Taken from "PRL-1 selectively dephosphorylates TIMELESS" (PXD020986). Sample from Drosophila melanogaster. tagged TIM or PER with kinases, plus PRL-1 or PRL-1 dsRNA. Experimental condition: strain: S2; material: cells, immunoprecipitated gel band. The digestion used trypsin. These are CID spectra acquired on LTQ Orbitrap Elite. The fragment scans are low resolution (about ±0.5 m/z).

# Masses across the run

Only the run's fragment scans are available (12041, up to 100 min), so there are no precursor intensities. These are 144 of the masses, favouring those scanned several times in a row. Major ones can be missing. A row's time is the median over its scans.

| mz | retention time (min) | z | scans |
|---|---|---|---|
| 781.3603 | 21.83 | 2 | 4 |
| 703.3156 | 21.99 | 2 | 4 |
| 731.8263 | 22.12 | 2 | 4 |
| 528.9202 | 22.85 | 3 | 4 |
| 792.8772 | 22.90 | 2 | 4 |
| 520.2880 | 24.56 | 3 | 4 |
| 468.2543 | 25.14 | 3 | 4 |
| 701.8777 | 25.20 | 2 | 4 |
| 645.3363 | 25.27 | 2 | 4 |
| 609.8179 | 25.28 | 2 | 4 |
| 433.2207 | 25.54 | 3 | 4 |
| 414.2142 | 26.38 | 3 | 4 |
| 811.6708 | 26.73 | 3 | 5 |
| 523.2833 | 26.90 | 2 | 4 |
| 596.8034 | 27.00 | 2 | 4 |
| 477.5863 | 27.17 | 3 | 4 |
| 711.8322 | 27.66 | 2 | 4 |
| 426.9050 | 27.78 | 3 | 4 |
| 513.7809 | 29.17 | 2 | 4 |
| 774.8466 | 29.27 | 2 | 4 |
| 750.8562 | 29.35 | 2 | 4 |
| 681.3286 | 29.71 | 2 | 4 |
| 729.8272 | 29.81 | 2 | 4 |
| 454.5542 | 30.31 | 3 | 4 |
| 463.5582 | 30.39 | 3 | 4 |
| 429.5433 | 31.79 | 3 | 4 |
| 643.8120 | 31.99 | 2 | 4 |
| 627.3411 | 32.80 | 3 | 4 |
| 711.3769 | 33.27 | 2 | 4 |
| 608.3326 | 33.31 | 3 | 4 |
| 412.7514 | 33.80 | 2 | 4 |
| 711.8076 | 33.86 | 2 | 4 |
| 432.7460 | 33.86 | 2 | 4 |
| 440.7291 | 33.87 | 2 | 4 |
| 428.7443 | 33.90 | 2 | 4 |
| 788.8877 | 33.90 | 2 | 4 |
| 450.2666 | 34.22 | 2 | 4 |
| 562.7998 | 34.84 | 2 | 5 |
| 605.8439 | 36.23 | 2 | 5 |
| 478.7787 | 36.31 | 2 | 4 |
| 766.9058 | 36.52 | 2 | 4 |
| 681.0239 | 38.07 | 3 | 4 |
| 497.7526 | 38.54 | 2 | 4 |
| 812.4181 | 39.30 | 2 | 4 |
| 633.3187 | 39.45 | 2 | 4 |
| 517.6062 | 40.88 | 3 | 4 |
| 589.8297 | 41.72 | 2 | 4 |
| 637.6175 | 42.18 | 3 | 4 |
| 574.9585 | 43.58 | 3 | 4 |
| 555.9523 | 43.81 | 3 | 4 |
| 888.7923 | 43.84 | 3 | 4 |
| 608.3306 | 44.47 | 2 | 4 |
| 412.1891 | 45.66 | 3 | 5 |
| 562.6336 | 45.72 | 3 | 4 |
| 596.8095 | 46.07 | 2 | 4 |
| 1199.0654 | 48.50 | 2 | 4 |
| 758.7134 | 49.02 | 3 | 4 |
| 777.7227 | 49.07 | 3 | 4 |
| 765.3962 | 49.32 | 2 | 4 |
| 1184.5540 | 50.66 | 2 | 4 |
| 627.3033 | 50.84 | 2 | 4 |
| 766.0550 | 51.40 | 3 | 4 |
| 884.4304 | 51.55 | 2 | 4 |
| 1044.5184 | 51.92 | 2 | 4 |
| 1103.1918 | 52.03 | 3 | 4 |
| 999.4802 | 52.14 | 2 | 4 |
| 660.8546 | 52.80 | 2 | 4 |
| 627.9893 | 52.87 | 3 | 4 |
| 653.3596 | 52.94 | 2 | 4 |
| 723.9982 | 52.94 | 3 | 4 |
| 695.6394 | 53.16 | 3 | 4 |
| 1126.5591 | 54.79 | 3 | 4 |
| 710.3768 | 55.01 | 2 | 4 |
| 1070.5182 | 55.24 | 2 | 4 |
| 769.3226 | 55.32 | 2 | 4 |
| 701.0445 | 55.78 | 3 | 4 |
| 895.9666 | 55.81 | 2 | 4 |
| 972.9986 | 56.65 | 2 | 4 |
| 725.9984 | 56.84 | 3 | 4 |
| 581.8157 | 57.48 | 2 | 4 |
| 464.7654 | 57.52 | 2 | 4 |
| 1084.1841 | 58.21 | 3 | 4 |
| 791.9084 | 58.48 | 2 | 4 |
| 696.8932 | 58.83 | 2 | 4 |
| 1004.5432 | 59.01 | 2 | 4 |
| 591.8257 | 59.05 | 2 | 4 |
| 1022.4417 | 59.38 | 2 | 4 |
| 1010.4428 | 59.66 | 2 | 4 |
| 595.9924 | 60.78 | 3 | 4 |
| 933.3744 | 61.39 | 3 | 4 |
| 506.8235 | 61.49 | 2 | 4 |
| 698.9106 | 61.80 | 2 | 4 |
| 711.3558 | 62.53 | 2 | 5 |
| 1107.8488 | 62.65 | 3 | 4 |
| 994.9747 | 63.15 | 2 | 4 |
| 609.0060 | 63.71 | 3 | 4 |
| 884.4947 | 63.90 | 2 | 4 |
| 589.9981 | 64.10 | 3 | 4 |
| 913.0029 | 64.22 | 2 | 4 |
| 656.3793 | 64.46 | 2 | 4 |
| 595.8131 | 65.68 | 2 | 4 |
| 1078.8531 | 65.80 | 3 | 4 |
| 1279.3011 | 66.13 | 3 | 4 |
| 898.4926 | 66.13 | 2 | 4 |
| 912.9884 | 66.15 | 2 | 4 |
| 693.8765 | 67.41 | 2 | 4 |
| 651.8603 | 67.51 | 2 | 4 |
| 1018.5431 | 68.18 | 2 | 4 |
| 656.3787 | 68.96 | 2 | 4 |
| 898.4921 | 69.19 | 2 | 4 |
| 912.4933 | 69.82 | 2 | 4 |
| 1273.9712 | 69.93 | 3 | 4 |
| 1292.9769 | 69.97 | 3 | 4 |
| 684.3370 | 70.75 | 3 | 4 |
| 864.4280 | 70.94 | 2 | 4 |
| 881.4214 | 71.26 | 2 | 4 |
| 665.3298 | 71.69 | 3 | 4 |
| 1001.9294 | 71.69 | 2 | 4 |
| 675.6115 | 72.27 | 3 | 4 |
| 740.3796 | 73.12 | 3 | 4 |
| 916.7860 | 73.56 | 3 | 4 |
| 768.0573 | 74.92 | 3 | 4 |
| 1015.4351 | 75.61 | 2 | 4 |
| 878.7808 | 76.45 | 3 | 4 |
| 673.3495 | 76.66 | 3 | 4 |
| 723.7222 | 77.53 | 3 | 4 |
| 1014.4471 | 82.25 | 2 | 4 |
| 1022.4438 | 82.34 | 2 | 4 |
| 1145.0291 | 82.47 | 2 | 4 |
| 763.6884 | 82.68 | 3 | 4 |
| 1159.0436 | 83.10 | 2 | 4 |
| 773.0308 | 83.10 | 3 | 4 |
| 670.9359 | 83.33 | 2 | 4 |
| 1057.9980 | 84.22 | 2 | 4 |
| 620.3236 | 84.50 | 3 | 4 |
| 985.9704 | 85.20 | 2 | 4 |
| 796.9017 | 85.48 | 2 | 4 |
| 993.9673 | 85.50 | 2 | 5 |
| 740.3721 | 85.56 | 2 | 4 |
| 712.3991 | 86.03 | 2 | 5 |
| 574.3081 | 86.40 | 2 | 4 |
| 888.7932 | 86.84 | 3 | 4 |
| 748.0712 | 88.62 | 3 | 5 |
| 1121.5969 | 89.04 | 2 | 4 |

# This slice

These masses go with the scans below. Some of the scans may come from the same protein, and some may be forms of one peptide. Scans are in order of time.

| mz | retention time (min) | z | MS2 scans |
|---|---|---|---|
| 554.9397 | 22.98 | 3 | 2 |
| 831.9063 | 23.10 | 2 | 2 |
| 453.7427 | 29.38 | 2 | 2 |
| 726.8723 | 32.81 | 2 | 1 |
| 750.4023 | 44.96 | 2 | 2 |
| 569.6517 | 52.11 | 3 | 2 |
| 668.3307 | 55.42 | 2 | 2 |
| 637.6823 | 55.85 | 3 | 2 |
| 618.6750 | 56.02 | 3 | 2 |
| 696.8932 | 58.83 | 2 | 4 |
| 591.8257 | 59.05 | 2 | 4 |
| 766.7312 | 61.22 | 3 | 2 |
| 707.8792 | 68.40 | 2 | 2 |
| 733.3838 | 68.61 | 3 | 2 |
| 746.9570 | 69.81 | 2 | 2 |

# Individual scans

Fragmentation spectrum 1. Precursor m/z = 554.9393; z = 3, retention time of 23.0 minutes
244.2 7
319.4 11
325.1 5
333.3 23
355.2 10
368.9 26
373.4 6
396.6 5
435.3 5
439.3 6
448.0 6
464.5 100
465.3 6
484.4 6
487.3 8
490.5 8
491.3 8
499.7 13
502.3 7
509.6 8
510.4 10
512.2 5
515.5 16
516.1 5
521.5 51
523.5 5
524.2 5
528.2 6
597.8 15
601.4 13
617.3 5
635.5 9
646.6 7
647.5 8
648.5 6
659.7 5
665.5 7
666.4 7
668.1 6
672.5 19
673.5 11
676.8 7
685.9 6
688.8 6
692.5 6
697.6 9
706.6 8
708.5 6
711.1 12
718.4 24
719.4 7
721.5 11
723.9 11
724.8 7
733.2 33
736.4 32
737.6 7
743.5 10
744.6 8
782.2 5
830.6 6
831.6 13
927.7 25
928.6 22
Putative IDs:
  TPSQNHAPSAAVEEPK (prob. 0.99)
From: Protein encore (enc, Q8MSX1)
Annotated peaks: 244.2 y2, 333.3 b6 2+, 368.9 b7 2+, 373.4 y3, 464.5 y9 2+, 484.4 y4-H2O, 487.3 b10-H2O 2+, 499.7 y10 2+, 502.3 y4, 510.4 b5-H2O, 521.5 y15 3+, 601.4 y5, 665.5 b6, 672.5 y6, 718.4 b7-H2O, 733.2 y14 2+, 736.4 b7, 737.6 b7 13C, 743.5 y7, 830.6 y8, 927.7 y9

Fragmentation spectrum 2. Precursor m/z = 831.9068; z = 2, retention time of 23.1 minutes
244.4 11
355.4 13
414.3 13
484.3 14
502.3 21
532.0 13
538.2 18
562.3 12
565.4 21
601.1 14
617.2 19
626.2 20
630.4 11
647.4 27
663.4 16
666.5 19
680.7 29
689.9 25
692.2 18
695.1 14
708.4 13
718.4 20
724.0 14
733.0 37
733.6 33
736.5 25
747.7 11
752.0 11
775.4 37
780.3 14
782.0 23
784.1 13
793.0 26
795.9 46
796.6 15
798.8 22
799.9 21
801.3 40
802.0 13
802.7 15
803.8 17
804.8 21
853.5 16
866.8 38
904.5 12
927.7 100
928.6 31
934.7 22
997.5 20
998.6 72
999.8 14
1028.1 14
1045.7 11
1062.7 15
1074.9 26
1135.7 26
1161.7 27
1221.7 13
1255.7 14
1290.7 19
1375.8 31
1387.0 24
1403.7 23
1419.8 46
Same neutral mass as scan 1, in a different charge state and at about the same time. The peaks in common include that scan's b7, y2, y4, y9 and y14 2+.
Putative IDs:
  TPSQNHAPSAAVEEPK (prob. 0.99)
From: Protein encore (enc, Q8MSX1)
Annotated peaks: 244.4 y2, 414.3 b4, 484.3 y4-H2O, 502.3 y4, 532.0 b11 2+, 647.4 b6-H2O, 708.4 a7, 718.4 b7-H2O, 733.0 y14 2+, 736.5 b7, 927.7 y9, 928.6 y9 13C, 998.6 y10, 999.8 y10 13C, 1062.7 b11, 1135.7 y11, 1161.7 b12, 1290.7 b13, 1419.8 b14

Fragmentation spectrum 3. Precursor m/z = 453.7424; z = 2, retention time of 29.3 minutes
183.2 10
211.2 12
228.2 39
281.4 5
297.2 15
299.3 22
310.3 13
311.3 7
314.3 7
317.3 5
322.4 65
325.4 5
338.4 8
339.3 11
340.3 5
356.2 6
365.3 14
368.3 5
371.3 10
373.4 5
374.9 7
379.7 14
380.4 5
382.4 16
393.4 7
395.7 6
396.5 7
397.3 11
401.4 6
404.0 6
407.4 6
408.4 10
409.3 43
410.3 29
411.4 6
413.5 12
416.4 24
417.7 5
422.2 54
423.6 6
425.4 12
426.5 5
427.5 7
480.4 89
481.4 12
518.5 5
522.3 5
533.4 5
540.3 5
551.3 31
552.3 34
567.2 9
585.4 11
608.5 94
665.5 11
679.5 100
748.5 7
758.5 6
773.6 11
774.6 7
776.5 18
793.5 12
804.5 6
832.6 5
Putative IDs:
  LNAGAASFR (prob. 0.99)
From: Protein encore (enc, Q8MSX1)
Annotated peaks: 211.2 b2-NH3, 228.2 b2, 299.3 b3, 322.4 y2, 339.3 b4-NH3, 356.2 b4, 397.3 y8 2+, 409.3 y3, 480.4 y4, 533.4 y5-H2O, 551.3 y5, 585.4 b7, 608.5 y6, 679.5 y7, 776.5 y8-NH3, 793.5 y8

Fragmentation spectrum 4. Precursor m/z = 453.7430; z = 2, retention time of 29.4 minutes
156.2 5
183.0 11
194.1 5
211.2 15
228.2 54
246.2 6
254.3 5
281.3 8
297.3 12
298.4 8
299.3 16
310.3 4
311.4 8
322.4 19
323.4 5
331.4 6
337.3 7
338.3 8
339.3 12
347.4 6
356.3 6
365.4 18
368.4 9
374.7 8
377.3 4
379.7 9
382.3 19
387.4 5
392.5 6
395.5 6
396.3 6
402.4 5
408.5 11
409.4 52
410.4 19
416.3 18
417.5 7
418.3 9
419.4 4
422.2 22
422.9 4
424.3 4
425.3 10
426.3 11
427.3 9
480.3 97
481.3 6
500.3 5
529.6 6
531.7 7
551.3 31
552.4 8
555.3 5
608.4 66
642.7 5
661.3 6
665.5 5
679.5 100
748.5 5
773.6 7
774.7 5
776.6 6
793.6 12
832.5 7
Same precursor as scan 3 and at about the same time. Shared peaks include scan 3's b4, y2, y3, y4, y5, y6, y7 and y8.
Putative IDs:
  LNAGAASFR (prob. 0.99)
From: Protein encore (enc, Q8MSX1)
Annotated peaks: 211.2 b2-NH3, 228.2 b2, 281.3 b3-H2O, 299.3 b3, 322.4 y2, 338.3 b4-H2O, 339.3 b4-NH3, 356.3 b4, 409.4 y3, 410.4 y3 13C, 480.3 y4, 551.3 y5, 552.4 y5 13C, 608.4 y6, 679.5 y7, 793.6 y8

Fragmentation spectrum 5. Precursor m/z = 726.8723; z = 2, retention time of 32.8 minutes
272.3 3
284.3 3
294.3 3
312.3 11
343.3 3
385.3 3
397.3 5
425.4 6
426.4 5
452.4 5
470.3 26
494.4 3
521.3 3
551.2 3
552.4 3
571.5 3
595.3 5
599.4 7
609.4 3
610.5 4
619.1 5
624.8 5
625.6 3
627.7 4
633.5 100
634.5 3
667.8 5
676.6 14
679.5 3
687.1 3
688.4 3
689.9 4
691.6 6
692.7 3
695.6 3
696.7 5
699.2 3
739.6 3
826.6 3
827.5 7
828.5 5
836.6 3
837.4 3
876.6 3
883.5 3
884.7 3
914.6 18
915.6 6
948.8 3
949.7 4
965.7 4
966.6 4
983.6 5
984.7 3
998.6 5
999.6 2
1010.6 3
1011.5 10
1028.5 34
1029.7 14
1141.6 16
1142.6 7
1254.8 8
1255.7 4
Putative IDs:
  TPLLNSNNEPTPR (prob. 0.99)
From: Protein encore (enc, Q8MSX1)
Annotated peaks: 272.3 y2, 284.3 a3, 294.3 b3-H2O, 312.3 b3, 397.3 a4, 425.4 b4, 452.4 y4-H2O, 470.3 y4, 599.4 y5, 609.4 b6-NH3, 676.6 y12 2+, 827.5 y7, 828.5 y7 13C, 836.6 b8-H2O, 837.4 b8-NH3, 914.6 y8, 915.6 y8 13C, 983.6 b9, 984.7 b9 13C, 1010.6 y9-H2O, 1011.5 y9-NH3, 1028.5 y9, 1029.7 y9 13C, 1141.6 y10, 1142.6 y10 13C, 1254.8 y11, 1255.7 y11 13C

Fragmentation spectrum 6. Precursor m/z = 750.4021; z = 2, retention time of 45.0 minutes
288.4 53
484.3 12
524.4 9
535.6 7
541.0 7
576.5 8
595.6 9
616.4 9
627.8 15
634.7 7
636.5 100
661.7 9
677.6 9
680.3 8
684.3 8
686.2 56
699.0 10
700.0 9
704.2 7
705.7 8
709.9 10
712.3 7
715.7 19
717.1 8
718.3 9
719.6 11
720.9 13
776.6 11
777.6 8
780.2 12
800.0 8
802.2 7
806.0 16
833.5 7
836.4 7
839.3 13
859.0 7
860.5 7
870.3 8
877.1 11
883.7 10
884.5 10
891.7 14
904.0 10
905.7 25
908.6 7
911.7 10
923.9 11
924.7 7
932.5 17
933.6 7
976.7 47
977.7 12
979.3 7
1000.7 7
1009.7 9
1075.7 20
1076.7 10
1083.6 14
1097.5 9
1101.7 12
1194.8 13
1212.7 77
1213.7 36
Putative IDs:
  IDPVVAEC[Carbamidomethyl]TQVLR (prob. 0.90)
From: Sponge, isoform E (spg, Q9VAS8)
Annotated peaks: 288.4 y2, 524.4 b5, 595.6 b6, 616.4 y5, 636.5 y11 2+, 776.6 y6, 884.5 b8, 905.7 y7, 976.7 y8, 977.7 y8 13C, 1075.7 y9, 1076.7 y9 13C, 1194.8 b11-H2O, 1212.7 b11, 1213.7 b11 13C

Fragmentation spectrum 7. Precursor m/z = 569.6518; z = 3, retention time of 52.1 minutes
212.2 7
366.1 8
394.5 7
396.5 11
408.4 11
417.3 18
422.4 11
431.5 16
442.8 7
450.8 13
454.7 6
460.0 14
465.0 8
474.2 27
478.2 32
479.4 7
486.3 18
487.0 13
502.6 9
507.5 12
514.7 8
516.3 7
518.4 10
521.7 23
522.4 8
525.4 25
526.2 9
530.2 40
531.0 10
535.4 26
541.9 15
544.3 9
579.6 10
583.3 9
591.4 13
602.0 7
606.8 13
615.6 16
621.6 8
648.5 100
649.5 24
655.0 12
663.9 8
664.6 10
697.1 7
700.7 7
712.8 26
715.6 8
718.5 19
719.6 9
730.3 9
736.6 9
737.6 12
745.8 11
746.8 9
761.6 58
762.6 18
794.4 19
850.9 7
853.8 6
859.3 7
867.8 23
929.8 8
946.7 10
Putative IDs:
  EGKPIPNPLLGLDSTR (prob. 0.99)
From: BerH2-scFv-hpRNase (B0AZK4)
Annotated peaks: 417.3 b8 2+, 474.2 b9 2+, 478.2 y4, 486.3 y9 2+, 507.5 b5-H2O, 525.4 b5, 526.2 b5 13C, 530.2 b10 2+, 591.4 y5, 615.6 b12 2+, 648.5 y6 or y12 2+, 697.1 y13 2+, 718.5 b7-H2O, 719.6 b7-H2O 13C, 736.6 b7, 761.6 y7, 762.6 y7 13C, 946.7 b9

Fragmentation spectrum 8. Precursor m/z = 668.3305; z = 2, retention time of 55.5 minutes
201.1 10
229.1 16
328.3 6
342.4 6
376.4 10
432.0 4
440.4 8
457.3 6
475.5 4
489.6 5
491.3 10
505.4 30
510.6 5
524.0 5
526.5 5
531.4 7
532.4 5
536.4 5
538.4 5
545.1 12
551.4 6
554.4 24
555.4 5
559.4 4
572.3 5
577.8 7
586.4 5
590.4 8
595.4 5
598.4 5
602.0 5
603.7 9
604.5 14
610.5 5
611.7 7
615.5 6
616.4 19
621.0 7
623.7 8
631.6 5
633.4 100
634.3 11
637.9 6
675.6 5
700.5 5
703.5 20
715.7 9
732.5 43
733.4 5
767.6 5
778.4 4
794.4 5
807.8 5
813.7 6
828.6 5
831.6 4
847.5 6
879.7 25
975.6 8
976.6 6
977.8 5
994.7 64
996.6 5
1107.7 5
Putative IDs:
  DLIDFVQENSR (prob. 0.99)
From: Protein encore (enc, Q8MSX1)
Annotated peaks: 229.1 b2, 342.4 b3, 376.4 y3, 440.4 y7 2+ or b4-NH3, 457.3 b4, 505.4 y4, 554.4 y9 2+, 586.4 b5-H2O, 604.5 b5, 615.5 y5-H2O, 616.4 y5-NH3, 633.4 y5, 634.3 y5 13C, 675.6 a6, 703.5 b6, 732.5 y6, 733.4 y6 13C, 831.6 b7, 879.7 y7, 994.7 y8, 1107.7 y9

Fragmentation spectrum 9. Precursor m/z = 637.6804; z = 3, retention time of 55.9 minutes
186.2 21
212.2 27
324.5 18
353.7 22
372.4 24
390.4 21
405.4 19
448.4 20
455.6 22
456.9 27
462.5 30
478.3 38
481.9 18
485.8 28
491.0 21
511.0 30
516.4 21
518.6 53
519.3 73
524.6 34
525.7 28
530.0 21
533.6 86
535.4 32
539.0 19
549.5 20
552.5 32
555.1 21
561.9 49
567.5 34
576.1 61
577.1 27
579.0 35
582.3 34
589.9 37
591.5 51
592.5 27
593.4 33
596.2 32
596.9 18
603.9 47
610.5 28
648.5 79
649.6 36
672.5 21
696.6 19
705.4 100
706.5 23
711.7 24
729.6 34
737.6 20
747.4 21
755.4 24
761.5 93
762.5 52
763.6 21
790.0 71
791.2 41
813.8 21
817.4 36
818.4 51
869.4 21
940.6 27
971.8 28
Putative IDs:
  [Carbamidomethyl]-FEGKPIPNPLLGLDSTR (prob. 0.45)
  FE[Carbamidomethyl]GKPIPNPLLGLDSTR (prob. 0.15)
  FEGK[Carbamidomethyl]PIPNPLLGLDSTR (prob. 0.15)
From: BerH2-scFv-hpRNase (B0AZK4), if the peptide is right
Annotated peaks for the first candidate: 478.3 y4, 519.3 b4 or b9 2+, 576.1 b10 2+, 591.5 y5, 648.5 y6 or y12 2+, 729.6 b6, 761.5 y7, 762.5 y7 13C, 818.4 b15 2+, 869.4 b16 2+, 940.6 b8, 971.8 y9

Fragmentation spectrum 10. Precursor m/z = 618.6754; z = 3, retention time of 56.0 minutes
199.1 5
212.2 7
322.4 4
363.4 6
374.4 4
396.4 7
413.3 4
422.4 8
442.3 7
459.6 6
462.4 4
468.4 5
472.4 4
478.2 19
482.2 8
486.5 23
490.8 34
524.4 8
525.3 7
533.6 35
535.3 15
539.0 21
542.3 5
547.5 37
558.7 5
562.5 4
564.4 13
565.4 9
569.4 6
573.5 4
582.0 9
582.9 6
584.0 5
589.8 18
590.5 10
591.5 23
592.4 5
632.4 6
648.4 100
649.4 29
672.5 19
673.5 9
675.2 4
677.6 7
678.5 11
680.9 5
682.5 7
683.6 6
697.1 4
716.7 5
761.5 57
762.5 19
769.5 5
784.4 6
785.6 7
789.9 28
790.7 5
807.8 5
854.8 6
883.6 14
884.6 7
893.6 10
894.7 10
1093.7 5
Compared with scan 7, this peptide measures about 147.07 Da heavier. Shared peaks include scan 7's y4, y5, y7, y9 2+ and y13 2+. Shifted by that mass, divided by the ion's charge: that scan's b5 to 672.5 (b6 here), b7 to 883.6 (b8 here), b8 2+ to 490.8 (b9 2+ here), b9 to 1093.7 (b10 here), b9 2+ to 547.5 (b10 2+ here).
Putative IDs:
  FEGKPIPNPLLGLDSTR (prob. 0.99)
From: BerH2-scFv-hpRNase (B0AZK4)
Annotated peaks: 363.4 y3, 442.3 b8 2+, 462.4 b4, 478.2 y4, 486.5 y9 2+, 490.8 b9 2+, 547.5 b10 2+, 573.5 y5-H2O, 591.5 y5, 592.4 y5 13C, 632.4 b12 2+, 648.4 y6, 649.4 y6 13C, 672.5 b6, 673.5 b6 13C, 697.1 y13 2+, 761.5 y7, 762.5 y7 13C, 769.5 b7, 789.9 b15 2+ or y15 2+, 883.6 b8, 884.6 b8 13C, 1093.7 b10

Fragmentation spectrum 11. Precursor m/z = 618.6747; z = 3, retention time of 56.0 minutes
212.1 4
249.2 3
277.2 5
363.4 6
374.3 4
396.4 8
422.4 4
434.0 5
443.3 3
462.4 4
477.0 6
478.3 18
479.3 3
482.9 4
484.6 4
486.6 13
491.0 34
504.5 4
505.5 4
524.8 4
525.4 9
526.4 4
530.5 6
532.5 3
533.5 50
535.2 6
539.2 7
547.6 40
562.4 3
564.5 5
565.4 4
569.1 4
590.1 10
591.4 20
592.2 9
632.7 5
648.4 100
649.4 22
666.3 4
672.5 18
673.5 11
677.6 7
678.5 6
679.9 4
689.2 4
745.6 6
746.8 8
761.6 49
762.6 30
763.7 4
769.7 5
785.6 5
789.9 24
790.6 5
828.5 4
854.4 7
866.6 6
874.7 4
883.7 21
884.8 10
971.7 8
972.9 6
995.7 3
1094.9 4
Same precursor as scan 10 and at about the same time. The peaks in common include scan 10's b9 2+, b10 2+, y3, y4, y5, y6, y7 and y9 2+.
Putative IDs:
  FEGKPIPNPLLGLDSTR (prob. 0.99)
From: BerH2-scFv-hpRNase (B0AZK4)
Annotated peaks: 249.2 a2, 277.2 b2, 363.4 y3, 462.4 b4, 478.3 y4, 479.3 y4 13C, 486.6 y9 2+, 491.0 b9 2+, 547.6 b10 2+, 591.4 y5, 592.2 y5 13C, 648.4 y6, 649.4 y6 13C, 672.5 b6, 746.8 b14 2+, 761.6 y7, 762.6 y7 13C, 789.9 b15 2+ or y15 2+, 874.7 y8, 971.7 y9, 972.9 y9 13C

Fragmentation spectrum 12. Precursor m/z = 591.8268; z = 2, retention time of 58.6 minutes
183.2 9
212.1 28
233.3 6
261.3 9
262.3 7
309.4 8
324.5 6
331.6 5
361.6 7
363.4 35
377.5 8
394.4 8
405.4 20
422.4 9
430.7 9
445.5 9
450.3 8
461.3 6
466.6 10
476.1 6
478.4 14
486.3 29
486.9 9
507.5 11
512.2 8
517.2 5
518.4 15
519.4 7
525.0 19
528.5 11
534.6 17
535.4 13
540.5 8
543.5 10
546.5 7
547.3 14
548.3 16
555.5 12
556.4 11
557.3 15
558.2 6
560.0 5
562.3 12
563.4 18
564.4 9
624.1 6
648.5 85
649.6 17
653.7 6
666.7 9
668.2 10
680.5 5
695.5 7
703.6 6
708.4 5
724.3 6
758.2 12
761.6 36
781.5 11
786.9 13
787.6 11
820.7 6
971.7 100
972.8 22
Against scan 7, this peptide measures about 524.29 Da lighter. Shared peaks include scan 7's y4 and y7. Shifted by that mass: that scan's b7 to 212.1 (b2 here), b9 to 422.4 (b4 here).
Putative IDs:
  PNPLLGLDSTR (prob. 0.99)
From: BerH2-scFv-hpRNase (B0AZK4)
Annotated peaks: 212.1 b2, 309.4 b3, 363.4 y3, 394.4 a4, 405.4 b4-NH3, 422.4 b4, 461.3 y4-NH3, 478.4 y4, 507.5 a5, 518.4 b5-NH3, 519.4 b5-NH3 13C, 543.5 y10 2+, 648.5 y6, 649.6 y6 13C, 761.6 y7, 820.7 b8, 971.7 y9, 972.8 y9 13C

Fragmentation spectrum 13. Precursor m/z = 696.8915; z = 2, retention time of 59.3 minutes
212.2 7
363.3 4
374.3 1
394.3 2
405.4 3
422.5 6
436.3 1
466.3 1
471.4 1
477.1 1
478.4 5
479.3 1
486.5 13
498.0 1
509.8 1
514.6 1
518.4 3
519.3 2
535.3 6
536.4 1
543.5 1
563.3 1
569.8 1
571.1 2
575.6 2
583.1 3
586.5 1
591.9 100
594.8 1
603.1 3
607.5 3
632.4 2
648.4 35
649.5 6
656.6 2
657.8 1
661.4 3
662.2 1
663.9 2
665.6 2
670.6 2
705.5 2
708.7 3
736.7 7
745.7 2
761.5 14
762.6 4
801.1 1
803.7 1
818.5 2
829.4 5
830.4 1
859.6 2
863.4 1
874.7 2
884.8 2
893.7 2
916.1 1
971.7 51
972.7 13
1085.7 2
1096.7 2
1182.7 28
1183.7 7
Relative to scan 12, this peptide measures about 210.13 Da heavier. Recurring here: scan 12's y3, y4, y6, y7 and y9. Shifted by that mass: that scan's b2 to 422.5 (b4 here).
Putative IDs:
  PIPNPLLGLDSTR (prob. 0.99)
From: BerH2-scFv-hpRNase (B0AZK4)
Annotated peaks: 363.3 y3, 405.4 b4-NH3, 422.5 b4, 478.4 y4, 479.3 y4 13C, 486.5 y9 2+, 583.1 y11-H2O 2+, 591.9 y11 2+, 648.4 y6, 649.5 y6 13C, 761.5 y7, 762.6 y7 13C, 971.7 y9, 972.7 y9 13C, 1085.7 y10, 1182.7 y11, 1183.7 y11 13C

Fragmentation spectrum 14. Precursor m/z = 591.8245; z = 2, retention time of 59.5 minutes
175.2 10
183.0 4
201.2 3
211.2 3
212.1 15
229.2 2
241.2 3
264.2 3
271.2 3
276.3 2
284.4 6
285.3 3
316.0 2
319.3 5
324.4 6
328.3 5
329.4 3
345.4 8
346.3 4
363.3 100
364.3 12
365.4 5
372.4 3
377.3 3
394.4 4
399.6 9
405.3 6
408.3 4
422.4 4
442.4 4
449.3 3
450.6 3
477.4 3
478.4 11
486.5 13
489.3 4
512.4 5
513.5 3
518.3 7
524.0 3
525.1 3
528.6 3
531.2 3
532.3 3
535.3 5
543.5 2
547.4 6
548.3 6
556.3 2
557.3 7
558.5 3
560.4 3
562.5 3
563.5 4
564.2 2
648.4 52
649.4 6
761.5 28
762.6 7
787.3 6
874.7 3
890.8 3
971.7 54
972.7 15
Same precursor as scan 12. The peaks in common include that scan's b2, b4, y3, y4, y6, y7 and y9.
Putative IDs:
  PNPLLGLDSTR (prob. 0.99)
From: BerH2-scFv-hpRNase (B0AZK4)
Annotated peaks: 175.2 y1, 212.1 b2, 276.3 y2, 345.4 y3-H2O, 363.3 y3, 364.3 y3 13C, 394.4 a4, 405.3 b4-NH3, 422.4 b4, 478.4 y4, 486.5 y9 2+, 518.3 b5-NH3, 535.3 b5, 648.4 y6, 649.4 y6 13C, 761.5 y7, 762.6 y7 13C, 874.7 y8, 971.7 y9, 972.7 y9 13C

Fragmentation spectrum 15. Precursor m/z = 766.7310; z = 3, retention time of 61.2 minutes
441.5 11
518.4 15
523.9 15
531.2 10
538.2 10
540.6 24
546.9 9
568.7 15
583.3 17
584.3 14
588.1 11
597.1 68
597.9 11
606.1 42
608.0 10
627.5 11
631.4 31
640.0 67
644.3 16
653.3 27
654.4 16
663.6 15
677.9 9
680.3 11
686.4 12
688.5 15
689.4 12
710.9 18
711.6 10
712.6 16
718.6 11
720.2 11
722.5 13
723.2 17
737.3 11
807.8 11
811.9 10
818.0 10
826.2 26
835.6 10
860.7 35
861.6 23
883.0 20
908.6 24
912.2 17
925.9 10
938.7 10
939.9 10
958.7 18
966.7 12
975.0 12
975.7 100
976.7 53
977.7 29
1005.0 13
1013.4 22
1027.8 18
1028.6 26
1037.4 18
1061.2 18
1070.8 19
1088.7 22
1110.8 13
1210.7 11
Putative IDs: none found

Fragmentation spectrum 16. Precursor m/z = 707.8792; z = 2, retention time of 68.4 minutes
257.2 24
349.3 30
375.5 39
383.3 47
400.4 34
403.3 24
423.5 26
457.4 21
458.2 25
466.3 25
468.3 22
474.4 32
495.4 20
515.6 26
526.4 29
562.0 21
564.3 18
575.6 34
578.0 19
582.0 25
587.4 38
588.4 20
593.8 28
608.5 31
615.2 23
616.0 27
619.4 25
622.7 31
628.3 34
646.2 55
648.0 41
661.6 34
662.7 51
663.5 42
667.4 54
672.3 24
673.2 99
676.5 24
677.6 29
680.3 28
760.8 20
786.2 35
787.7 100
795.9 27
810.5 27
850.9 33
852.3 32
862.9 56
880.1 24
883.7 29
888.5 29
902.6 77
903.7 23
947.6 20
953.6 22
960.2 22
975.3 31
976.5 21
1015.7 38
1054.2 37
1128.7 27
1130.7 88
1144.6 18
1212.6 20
Putative IDs:
  [Carbamidomethyl]-NLDLDSIIAEVR (prob. 0.55)
  NLD[Carbamidomethyl]LDSIIAEVR (prob. 0.10)
Annotated peaks for the first candidate: 257.2 a2 or y2-NH3, 383.3 b3-NH3, 400.4 b3, 403.3 y3, 457.4 y4-NH3, 474.4 y4, 495.4 b4-H2O, 587.4 y5, 622.7 y11 2+, 628.3 b5, 787.7 y7, 810.5 b7-H2O, 902.6 y8, 903.7 y8 13C, 1015.7 y9, 1130.7 y10

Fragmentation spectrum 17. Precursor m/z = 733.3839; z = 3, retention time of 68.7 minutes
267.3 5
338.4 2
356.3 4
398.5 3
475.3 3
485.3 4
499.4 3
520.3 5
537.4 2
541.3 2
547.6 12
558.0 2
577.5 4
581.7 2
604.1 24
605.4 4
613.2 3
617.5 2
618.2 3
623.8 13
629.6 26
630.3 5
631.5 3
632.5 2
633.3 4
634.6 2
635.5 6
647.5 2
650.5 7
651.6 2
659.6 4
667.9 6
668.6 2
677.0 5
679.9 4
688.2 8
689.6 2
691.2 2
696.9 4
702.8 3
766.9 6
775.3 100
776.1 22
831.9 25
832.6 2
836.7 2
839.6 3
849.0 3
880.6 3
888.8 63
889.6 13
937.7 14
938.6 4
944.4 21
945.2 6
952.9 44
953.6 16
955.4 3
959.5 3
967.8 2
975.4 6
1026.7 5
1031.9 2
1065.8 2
Putative IDs:
  FFQNILTQLRPEPEYFR (prob. 0.99)
From: Sponge, isoform E (spg, Q9VAS8)
Annotated peaks: 485.3 y3, 537.4 b4, 547.6 y8 2+, 604.1 y9 2+, 629.6 y15-H2O 3+, 631.5 b10 2+, 667.9 y10 2+, 679.9 b11 2+, 775.3 y12 2+, 831.9 y13 2+, 888.8 y14 2+, 937.7 y7, 938.6 y7 13C, 952.9 y15 2+

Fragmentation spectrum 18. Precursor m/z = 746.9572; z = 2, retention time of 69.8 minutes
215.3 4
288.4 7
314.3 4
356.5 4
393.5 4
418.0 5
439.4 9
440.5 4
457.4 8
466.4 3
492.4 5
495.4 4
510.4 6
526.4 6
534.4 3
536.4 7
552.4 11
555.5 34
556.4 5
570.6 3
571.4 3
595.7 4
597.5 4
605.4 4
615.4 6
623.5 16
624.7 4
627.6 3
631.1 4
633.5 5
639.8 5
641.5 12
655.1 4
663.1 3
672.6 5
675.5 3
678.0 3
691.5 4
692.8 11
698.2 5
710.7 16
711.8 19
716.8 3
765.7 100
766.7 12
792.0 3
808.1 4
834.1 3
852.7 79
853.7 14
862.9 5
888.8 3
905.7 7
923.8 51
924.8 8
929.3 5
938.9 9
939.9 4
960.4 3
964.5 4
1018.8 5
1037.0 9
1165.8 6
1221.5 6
Putative IDs:
  TILEIASPLPGILR (prob. 0.99)
From: Sponge, isoform E (spg, Q9VAS8)
Annotated peaks: 215.3 b2, 288.4 y2, 439.4 b4-H2O, 457.4 b4, 552.4 b5-H2O, 555.5 y5, 556.4 y5 13C, 570.6 b5, 623.5 b6-H2O, 624.7 b6-H2O 13C, 641.5 b6, 710.7 b7-H2O, 765.7 y7, 766.7 y7 13C, 852.7 y8, 853.7 y8 13C, 905.7 y9-H2O, 923.8 y9, 924.8 y9 13C, 938.9 b9, 939.9 b9 13C, 1037.0 y10, 1165.8 y11

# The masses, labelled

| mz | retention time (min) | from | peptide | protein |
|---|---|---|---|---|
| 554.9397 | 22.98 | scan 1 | TPSQNHAPSAAVEEPK | enc |
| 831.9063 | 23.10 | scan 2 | TPSQNHAPSAAVEEPK | enc |
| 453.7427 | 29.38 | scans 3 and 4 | LNAGAASFR | enc |
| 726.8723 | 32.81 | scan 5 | TPLLNSNNEPTPR | enc |
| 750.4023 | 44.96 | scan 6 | IDPVVAEC[Carbamidomethyl]TQVLR | spg |
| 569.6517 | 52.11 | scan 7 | EGKPIPNPLLGLDSTR | BerH2-scFv-hpRNase (B0AZK4) |
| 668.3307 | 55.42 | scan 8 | DLIDFVQENSR | enc |
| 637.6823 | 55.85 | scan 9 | [Carbamidomethyl]-FEGKPIPNPLLGLDSTR (only a guess) | BerH2-scFv-hpRNase (B0AZK4), if the peptide is right |
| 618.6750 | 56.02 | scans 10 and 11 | FEGKPIPNPLLGLDSTR | BerH2-scFv-hpRNase (B0AZK4) |
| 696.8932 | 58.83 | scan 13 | PIPNPLLGLDSTR | BerH2-scFv-hpRNase (B0AZK4) |
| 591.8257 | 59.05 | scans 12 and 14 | PNPLLGLDSTR | BerH2-scFv-hpRNase (B0AZK4) |
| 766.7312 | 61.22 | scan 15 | unlabelled | - |
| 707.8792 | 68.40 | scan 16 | [Carbamidomethyl]-NLDLDSIIAEVR (uncertain) | - |
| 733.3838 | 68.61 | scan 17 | FFQNILTQLRPEPEYFR | spg |
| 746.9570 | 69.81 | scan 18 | TILEIASPLPGILR | spg |

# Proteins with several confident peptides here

- Scans 1, 2, 3, 4, 5 and 8: 4 peptides of Protein encore (enc, Q8MSX1). These scans cover residues 453-463, 944-959, 1490-1502 and 1572-1580 of its 1818 residues.
- Scans 6, 17 and 18: 3 peptides of Sponge, isoform E (spg, Q9VAS8). These scans cover residues 69-81, 1322-1338 and 1462-1475 of its 2187 residues.
- Scans 7, 10, 11, 12, 13 and 14: 4 peptides of BerH2-scFv-hpRNase (B0AZK4). These scans cover residues 416-432 of its 440 residues. Scan 9 may belong here too.